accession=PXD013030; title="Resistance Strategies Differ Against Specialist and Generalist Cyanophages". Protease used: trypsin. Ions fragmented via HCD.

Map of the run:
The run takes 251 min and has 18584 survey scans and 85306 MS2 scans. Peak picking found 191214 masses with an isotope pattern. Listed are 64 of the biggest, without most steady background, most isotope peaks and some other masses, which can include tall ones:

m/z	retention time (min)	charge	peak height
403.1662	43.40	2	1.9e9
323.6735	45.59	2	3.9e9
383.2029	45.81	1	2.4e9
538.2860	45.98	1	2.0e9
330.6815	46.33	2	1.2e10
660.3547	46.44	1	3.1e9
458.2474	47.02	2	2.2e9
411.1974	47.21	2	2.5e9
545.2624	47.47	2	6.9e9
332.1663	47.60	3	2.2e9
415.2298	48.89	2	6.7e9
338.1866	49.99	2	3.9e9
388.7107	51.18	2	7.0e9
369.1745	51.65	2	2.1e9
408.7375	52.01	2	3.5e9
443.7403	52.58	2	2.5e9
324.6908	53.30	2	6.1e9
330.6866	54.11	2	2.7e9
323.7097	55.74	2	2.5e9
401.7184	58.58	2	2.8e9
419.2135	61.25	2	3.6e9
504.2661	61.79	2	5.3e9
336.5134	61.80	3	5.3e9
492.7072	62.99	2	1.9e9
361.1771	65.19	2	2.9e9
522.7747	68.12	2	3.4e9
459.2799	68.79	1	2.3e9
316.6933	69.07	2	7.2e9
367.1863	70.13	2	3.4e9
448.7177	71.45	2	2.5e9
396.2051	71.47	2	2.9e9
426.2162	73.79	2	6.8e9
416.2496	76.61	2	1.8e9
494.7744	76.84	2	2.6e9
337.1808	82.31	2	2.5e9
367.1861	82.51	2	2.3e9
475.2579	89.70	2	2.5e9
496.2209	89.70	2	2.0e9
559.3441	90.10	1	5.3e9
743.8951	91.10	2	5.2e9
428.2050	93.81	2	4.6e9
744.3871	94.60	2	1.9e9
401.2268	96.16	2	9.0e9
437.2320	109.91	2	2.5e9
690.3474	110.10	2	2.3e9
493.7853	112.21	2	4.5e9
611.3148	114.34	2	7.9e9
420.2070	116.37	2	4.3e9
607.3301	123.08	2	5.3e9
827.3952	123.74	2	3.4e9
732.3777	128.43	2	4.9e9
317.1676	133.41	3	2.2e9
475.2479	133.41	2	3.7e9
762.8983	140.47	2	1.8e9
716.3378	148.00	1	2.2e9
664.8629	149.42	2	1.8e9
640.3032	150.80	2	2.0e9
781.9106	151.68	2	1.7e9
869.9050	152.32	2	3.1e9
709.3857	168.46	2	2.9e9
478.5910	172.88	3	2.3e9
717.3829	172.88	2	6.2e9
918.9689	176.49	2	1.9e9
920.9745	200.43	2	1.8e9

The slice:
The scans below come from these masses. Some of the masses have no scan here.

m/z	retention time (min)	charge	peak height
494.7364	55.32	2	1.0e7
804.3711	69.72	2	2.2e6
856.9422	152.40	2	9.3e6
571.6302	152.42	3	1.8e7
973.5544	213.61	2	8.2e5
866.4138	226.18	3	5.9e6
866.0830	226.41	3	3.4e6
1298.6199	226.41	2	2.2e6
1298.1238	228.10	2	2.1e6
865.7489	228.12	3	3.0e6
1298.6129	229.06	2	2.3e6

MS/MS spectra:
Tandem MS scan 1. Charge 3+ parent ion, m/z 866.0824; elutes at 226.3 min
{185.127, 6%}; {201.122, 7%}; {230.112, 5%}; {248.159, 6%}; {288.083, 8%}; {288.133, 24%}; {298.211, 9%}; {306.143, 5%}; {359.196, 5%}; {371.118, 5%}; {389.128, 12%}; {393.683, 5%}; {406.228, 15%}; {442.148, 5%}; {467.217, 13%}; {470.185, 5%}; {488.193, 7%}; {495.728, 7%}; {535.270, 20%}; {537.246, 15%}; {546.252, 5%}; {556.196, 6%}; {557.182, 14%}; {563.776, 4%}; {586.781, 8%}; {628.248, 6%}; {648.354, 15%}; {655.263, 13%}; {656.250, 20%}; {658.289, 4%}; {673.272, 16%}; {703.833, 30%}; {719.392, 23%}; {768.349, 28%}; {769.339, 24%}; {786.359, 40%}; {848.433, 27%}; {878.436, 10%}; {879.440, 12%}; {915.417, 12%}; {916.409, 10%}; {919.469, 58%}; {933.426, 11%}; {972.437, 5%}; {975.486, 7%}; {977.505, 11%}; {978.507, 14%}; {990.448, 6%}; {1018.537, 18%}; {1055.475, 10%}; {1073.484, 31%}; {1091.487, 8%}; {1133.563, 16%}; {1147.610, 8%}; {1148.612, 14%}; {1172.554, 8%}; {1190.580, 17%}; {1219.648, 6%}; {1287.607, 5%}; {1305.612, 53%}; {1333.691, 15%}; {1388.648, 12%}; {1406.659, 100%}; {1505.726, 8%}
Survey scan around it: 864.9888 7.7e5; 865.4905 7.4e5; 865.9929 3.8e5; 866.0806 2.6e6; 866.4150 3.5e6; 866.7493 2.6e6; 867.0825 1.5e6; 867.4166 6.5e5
Assignment: QTGGDDVLFGTVTN[Deamidated]GDVAEAIESATK - 0.98
Peak labels: 248.159 -> y2 | 406.228 -> y4 | 535.270 -> y5 | 648.354 -> y6 | 719.392 -> y7 | 848.433 -> y8 | 919.469 -> y9 | 1018.537 -> y10 | 1133.563 -> y11 | 1305.612 -> y13 | 703.833 -> y14^2+ | 1505.726 -> y15 | 230.112 -> b2 | 673.272 -> b7 | 786.359 -> b8 | 933.426 -> b9 | 990.448 -> b10 | 1091.487 -> b11 | 1287.607 -> y13-H2O | 556.196 -> b6-H2O | 557.182 -> b6-NH3 | 655.263 -> b7-H2O | 656.250 -> b7-NH3 | 768.349 -> b8-H2O | 769.339 -> b8-NH3 | 915.417 -> b9-H2O | 916.409 -> b9-NH3 | 972.437 -> b10-H2O | 1073.484 -> b11-H2O | 1172.554 -> b12-H2O | 185.127 -> int AI | 201.122 -> int TV | 288.083 -> int GDD | 288.133 -> int FGT-H2O | 306.143 -> int FGT | 389.128 -> int TN[Deamidated]GD

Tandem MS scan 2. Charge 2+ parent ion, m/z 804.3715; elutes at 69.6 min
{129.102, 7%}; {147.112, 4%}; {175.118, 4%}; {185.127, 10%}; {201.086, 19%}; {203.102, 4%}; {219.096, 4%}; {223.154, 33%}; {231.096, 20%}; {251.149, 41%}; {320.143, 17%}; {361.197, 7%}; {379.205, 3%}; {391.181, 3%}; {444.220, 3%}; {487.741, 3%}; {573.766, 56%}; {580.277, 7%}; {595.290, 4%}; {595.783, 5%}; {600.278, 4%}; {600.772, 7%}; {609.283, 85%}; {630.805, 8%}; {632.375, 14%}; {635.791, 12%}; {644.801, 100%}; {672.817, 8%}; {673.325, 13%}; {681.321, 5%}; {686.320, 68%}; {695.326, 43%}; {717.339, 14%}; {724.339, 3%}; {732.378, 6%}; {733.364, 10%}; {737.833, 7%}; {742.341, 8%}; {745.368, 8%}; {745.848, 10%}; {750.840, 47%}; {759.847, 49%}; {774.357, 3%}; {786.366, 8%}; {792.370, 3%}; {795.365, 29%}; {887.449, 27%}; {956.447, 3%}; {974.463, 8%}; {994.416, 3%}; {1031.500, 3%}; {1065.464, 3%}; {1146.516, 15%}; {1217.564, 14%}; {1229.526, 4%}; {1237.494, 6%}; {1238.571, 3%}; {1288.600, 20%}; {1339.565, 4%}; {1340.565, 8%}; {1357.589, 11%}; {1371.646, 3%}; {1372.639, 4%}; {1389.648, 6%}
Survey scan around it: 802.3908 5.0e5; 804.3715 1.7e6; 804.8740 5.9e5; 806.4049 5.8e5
Assignment: HIQSNHGLSGDAATEA - 0.99
Peak labels: 219.096 -> y2 | 320.143 -> y3 | 391.181 -> y4 | 1229.526 -> y13 | 1357.589 -> y14 | 251.149 -> b2 | 379.205 -> b3 | 580.277 -> b5 | 717.339 -> b6 | 774.357 -> b7 | 887.449 -> b8 | 444.220 -> b8^2+ | 974.463 -> b9 | 487.741 -> b9^2+ | 1031.500 -> b10 | 1146.516 -> b11 | 573.766 -> b11^2+ | 1217.564 -> b12 | 609.283 -> b12^2+ | 1288.600 -> b13 | 644.801 -> b13^2+ | 1389.648 -> b14 | 695.326 -> b14^2+ | 759.847 -> b15^2+ | 201.086 -> y2-H2O | 1339.565 -> y14-H2O | 1340.565 -> y14-NH3 | 361.197 -> b3-H2O | 956.447 -> b9-H2O | 600.278 -> b12-H2O^2+ | 600.772 -> b12-NH3^2+ | 635.791 -> b13-H2O^2+ | 1371.646 -> b14-H2O | 1372.639 -> b14-NH3 | 686.320 -> b14-H2O^2+ | 750.840 -> b15-H2O^2+ | 223.154 -> a2 | 795.365 -> precursor-H2O^2+ | 203.102 -> int TE-CO | 231.096 -> int TE

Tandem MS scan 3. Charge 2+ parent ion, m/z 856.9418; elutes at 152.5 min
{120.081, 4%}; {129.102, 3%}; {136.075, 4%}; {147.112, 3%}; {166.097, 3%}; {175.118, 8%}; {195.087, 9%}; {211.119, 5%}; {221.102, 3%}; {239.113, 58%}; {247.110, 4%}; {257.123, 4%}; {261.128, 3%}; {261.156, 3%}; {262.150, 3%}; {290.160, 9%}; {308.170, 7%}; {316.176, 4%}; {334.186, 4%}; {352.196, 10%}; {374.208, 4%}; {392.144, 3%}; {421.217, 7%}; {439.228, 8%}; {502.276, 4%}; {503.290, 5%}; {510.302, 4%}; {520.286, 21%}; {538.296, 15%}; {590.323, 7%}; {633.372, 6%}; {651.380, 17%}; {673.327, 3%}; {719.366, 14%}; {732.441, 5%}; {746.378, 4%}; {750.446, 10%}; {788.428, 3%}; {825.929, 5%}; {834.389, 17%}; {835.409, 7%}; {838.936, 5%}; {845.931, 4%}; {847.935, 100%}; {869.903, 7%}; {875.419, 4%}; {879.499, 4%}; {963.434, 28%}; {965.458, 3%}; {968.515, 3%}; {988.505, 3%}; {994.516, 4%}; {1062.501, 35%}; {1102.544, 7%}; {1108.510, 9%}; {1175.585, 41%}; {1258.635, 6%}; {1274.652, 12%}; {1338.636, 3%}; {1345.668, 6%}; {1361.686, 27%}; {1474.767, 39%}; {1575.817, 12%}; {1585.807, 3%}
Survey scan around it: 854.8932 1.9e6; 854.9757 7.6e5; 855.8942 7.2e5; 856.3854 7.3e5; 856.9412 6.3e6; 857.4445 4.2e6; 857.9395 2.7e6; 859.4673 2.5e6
Assignment: HTLSVLVEDESGALSR - 0.99
Peak labels: 175.118 -> y1 | 262.150 -> y2 | 503.290 -> y5 | 590.323 -> y6 | 719.366 -> y7 | 834.389 -> y8 | 963.434 -> y9 | 1062.501 -> y10 | 1175.585 -> y11 | 1274.652 -> y12 | 1361.686 -> y13 | 1474.767 -> y14 | 1575.817 -> y15 | 239.113 -> b2 | 352.196 -> b3 | 439.228 -> b4 | 538.296 -> b5 | 651.380 -> b6 | 750.446 -> b7 | 994.516 -> b9 | 1338.636 -> b13 | 221.102 -> b2-H2O | 334.186 -> b3-H2O | 421.217 -> b4-H2O | 520.286 -> b5-H2O | 633.372 -> b6-H2O | 732.441 -> b7-H2O | 211.119 -> a2 | 510.302 -> a5 | 847.935 -> precursor-H2O^2+

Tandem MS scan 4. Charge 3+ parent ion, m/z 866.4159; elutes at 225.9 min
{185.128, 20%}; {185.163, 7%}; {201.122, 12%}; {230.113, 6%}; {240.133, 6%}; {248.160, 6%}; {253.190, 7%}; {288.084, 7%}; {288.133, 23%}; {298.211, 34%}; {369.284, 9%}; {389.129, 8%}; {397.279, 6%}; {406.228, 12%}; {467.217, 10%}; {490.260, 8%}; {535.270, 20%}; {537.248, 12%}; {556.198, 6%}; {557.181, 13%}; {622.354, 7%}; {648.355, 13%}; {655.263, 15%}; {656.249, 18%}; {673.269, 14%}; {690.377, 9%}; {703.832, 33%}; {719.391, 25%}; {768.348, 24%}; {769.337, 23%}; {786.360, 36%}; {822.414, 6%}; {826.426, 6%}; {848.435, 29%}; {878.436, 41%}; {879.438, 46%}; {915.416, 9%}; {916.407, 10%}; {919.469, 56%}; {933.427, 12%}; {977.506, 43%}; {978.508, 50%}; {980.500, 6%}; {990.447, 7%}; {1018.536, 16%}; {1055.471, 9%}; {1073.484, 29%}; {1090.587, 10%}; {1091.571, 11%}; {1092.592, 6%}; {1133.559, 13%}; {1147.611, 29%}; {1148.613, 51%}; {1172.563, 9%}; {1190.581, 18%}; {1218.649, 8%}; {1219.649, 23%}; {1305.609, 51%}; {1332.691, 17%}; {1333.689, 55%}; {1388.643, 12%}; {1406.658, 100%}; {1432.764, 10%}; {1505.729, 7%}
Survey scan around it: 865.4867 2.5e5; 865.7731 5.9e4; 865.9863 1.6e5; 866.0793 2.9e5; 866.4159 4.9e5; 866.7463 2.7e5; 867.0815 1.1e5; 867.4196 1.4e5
Assignment: QTGGDDVLFGTVTN[Deamidated]GDVAEAIESATK at M+1 - 0.90
Peak labels: 248.160 -> y2 | 406.228 -> y4 | 535.270 -> y5 | 648.355 -> y6 | 719.391 -> y7 | 848.435 -> y8 | 919.469 -> y9 | 1018.536 -> y10 | 1133.559 -> y11 | 1305.609 -> y13 | 703.832 -> y14^2+ | 1505.729 -> y15 | 230.113 -> b2 | 673.269 -> b7 | 786.360 -> b8 | 933.427 -> b9 | 990.447 -> b10 | 556.198 -> b6-H2O | 557.181 -> b6-NH3 | 655.263 -> b7-H2O | 656.249 -> b7-NH3 | 768.348 -> b8-H2O | 769.337 -> b8-NH3 | 915.416 -> b9-H2O | 916.407 -> b9-NH3 | 1073.484 -> b11-H2O | 1172.563 -> b12-H2O | 185.128 -> int AI | 201.122 -> int TV | 288.084 -> int GDD | 389.129 -> int TN[Deamidated]GD

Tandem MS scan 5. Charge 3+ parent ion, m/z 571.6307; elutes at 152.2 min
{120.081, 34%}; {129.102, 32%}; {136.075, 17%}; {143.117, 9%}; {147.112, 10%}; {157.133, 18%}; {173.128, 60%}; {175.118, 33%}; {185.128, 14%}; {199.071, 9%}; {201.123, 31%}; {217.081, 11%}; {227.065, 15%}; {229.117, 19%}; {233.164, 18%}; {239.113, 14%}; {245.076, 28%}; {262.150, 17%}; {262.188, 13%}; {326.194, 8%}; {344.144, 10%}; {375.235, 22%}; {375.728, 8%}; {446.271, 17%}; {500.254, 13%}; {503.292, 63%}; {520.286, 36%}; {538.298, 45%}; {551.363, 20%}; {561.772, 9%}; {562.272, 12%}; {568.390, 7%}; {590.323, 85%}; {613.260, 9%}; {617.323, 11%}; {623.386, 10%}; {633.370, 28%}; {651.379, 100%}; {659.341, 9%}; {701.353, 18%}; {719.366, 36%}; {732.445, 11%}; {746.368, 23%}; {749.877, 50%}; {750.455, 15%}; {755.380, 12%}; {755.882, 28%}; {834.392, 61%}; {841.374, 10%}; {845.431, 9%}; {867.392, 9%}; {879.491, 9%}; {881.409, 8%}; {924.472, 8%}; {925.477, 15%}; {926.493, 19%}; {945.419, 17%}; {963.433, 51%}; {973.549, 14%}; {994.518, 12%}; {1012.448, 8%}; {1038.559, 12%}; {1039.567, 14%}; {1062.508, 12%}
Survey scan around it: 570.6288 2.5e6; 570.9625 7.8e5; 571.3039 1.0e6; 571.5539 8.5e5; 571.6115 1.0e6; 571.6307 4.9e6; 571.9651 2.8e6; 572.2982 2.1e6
Same neutral mass as scan 3, at another charge and at about the same time. The peaks in common include scan 3's y1, y2, y5, y6, y7, y8, y9 and y10.
Assignment: HTLSVLVEDESGALSR - 0.99
Peak labels: 175.118 -> y1 | 262.150 -> y2 | 375.235 -> y3 | 446.271 -> y4 | 503.292 -> y5 | 590.323 -> y6 | 719.366 -> y7 | 834.392 -> y8 | 963.433 -> y9 | 1062.508 -> y10 | 239.113 -> b2 | 538.298 -> b5 | 651.379 -> b6 | 326.194 -> b6^2+ | 750.455 -> b7 | 375.728 -> b7^2+ | 879.491 -> b8 | 994.518 -> b9 | 701.353 -> y7-H2O | 945.419 -> y9-H2O | 520.286 -> b5-H2O | 633.370 -> b6-H2O | 623.386 -> a6 | 157.133 -> int AL-CO | 173.128 -> int LS-CO | 185.128 -> int AL | 199.071 -> int ES-H2O | 201.123 -> int LS | 217.081 -> int ES | 227.065 -> int ED-H2O | 229.117 -> int VE | 245.076 -> int ED | 344.144 -> int VED

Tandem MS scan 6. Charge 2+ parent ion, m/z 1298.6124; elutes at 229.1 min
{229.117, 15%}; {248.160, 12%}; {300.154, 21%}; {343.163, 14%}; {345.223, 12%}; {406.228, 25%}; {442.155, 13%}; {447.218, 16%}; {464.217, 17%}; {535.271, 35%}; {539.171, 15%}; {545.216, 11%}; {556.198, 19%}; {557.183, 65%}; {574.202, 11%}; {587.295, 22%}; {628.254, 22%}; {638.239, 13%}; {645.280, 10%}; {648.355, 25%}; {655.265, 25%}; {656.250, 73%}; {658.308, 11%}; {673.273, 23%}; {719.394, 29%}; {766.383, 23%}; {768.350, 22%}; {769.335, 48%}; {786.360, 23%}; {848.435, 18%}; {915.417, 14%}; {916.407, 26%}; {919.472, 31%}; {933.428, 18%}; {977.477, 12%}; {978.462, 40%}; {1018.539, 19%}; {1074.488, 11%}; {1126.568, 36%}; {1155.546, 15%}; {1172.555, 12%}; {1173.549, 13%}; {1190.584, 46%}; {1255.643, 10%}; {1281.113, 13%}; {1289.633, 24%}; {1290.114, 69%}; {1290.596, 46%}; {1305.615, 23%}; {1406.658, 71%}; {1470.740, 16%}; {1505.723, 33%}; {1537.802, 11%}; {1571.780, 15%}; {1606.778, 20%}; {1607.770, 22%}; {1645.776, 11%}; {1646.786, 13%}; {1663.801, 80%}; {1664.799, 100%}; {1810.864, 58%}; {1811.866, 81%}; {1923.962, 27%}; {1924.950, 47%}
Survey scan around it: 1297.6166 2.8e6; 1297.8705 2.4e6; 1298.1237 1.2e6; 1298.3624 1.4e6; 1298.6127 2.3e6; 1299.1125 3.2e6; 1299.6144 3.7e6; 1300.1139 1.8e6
Same neutral mass as scan 1, at another charge, but 3 min later. The peaks in common include that scan's y5, y6, y7, y8, y9, y10, y13 and y15.
Assignment: QTGGDDVLFGTVTN[Deamidated]GDVAEAIESATK - 0.99
Peak labels: 248.160 -> y2 | 406.228 -> y4 | 535.271 -> y5 | 648.355 -> y6 | 719.394 -> y7 | 848.435 -> y8 | 919.472 -> y9 | 1018.539 -> y10 | 1305.615 -> y13 | 1505.723 -> y15 | 1606.778 -> y16 | 1663.801 -> y17 | 1810.864 -> y18 | 1923.962 -> y19 | 1155.546 -> y23^2+ | 673.273 -> b7 | 786.360 -> b8 | 933.428 -> b9 | 1645.776 -> y17-H2O | 1646.786 -> y17-NH3 | 442.155 -> b5-NH3 | 556.198 -> b6-H2O | 557.183 -> b6-NH3 | 655.265 -> b7-H2O | 656.250 -> b7-NH3 | 768.350 -> b8-H2O | 769.335 -> b8-NH3 | 915.417 -> b9-H2O | 916.407 -> b9-NH3 | 1172.555 -> b12-H2O | 1173.549 -> b12-NH3 | 645.280 -> a7 | 300.154 -> int VAE | 1607.770 -> y16 13C | 1664.799 -> y17 13C | 1811.866 -> y18 13C | 1924.950 -> y19 13C

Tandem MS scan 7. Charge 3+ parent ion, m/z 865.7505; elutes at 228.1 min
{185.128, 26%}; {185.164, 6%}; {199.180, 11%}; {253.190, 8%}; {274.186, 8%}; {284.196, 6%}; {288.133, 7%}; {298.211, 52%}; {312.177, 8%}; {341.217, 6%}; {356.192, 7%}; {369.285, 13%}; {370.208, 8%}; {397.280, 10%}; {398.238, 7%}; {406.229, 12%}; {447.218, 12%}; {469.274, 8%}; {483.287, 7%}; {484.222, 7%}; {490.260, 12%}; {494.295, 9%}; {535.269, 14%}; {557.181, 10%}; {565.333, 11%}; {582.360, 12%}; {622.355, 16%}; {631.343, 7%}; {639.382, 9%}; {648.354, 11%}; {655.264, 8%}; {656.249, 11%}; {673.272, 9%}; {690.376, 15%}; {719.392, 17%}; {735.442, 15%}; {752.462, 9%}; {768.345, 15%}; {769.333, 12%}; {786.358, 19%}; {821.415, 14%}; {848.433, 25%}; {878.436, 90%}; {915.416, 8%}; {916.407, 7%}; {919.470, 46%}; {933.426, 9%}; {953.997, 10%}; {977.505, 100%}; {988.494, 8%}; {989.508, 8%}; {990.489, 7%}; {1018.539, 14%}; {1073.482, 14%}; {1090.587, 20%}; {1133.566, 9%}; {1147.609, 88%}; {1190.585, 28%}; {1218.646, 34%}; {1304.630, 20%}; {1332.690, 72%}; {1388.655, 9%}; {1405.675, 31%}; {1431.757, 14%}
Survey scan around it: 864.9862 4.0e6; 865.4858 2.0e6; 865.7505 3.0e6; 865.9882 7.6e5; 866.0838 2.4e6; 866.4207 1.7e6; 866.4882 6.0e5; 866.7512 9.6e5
Relative to scan 6, this peptide measures about 0.98 Da lighter. Shared peaks include that scan's b9, y4, y5, y6, y7, y8, y9 and y10. Shifted by that mass: that scan's y13 to 1304.630.
Assignment: QTGGDDVLFGTVTNGDVAEAIESATK - 0.99
Peak labels: 406.229 -> y4 | 535.269 -> y5 | 648.354 -> y6 | 719.392 -> y7 | 848.433 -> y8 | 919.470 -> y9 | 1018.539 -> y10 | 1133.566 -> y11 | 1304.630 -> y13 | 673.272 -> b7 | 786.358 -> b8 | 933.426 -> b9 | 557.181 -> b6-NH3 | 655.264 -> b7-H2O | 656.249 -> b7-NH3 | 768.345 -> b8-H2O | 769.333 -> b8-NH3 | 915.416 -> b9-H2O | 916.407 -> b9-NH3 | 1073.482 -> b11-H2O
Probably co-isolated: IALVNAGIVGMTVSEVR [z=2] - 185.128 -> b2 | 274.186 -> y2 | 298.211 -> b3 | 397.280 -> b4 | 490.260 -> y4 | 582.360 -> b6 | 639.382 -> b7 | 690.376 -> y6 | 752.462 -> b8 | 821.415 -> y7 | 878.436 -> y8 | 977.505 -> y9 | 1090.587 -> y10 | 1147.609 -> y11 | 1218.646 -> y12 | 1332.690 -> y13 | 1431.757 -> y14

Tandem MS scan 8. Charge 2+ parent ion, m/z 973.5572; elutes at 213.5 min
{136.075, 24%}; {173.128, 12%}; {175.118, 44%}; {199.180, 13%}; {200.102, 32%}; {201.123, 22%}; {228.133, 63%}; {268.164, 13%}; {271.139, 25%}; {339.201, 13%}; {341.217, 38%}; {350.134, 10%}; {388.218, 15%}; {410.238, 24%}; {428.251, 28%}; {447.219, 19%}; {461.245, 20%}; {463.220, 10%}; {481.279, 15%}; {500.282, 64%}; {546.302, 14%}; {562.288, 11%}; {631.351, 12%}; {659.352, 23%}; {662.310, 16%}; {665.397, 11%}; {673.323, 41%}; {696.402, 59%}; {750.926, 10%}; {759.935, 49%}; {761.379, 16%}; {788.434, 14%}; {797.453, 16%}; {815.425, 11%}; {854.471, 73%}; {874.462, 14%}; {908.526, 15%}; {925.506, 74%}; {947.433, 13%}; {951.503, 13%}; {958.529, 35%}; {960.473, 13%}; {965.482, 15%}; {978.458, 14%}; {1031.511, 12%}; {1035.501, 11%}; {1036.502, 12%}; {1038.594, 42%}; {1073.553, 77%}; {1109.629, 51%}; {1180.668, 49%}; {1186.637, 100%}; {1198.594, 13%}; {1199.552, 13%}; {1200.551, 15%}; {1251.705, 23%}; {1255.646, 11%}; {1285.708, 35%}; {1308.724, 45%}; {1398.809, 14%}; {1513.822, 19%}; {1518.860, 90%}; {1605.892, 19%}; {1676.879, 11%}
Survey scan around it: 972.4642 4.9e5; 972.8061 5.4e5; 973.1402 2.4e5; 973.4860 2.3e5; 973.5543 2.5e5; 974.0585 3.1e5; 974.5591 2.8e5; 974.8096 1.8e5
Assignment: LNLSPLGAAALAGTPVPIDR - 0.99
Peak labels: 175.118 -> y1 | 500.282 -> y4 | 696.402 -> y6 | 797.453 -> y7 | 854.471 -> y8 | 925.506 -> y9 | 1038.594 -> y10 | 1109.629 -> y11 | 1180.668 -> y12 | 1251.705 -> y13 | 1308.724 -> y14 | 1518.860 -> y16 | 759.935 -> y16^2+ | 1605.892 -> y17 | 228.133 -> b2 | 341.217 -> b3 | 428.251 -> b4 | 908.526 -> b10 | 750.926 -> y16-H2O^2+ | 410.238 -> b4-H2O | 173.128 -> int LS-CO | 200.102 -> int GAA | 201.123 -> int LS | 268.164 -> int PLG | 271.139 -> int GAAA | 339.201 -> int PLGA | 481.279 -> int PLGAAA

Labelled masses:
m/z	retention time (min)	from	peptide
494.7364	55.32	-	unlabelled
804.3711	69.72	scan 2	HIQSNHGLSGDAATEA
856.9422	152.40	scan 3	HTLSVLVEDESGALSR
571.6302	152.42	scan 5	HTLSVLVEDESGALSR
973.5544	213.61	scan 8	LNLSPLGAAALAGTPVPIDR
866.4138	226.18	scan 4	QTGGDDVLFGTVTN[Deamidated]GDVAEAIESATK at M+1
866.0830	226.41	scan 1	QTGGDDVLFGTVTN[Deamidated]GDVAEAIESATK
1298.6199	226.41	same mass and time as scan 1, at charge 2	QTGGDDVLFGTVTN[Deamidated]GDVAEAIESATK
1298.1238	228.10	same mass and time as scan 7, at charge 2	QTGGDDVLFGTVTNGDVAEAIESATK
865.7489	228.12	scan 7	QTGGDDVLFGTVTNGDVAEAIESATK
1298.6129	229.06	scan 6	QTGGDDVLFGTVTN[Deamidated]GDVAEAIESATK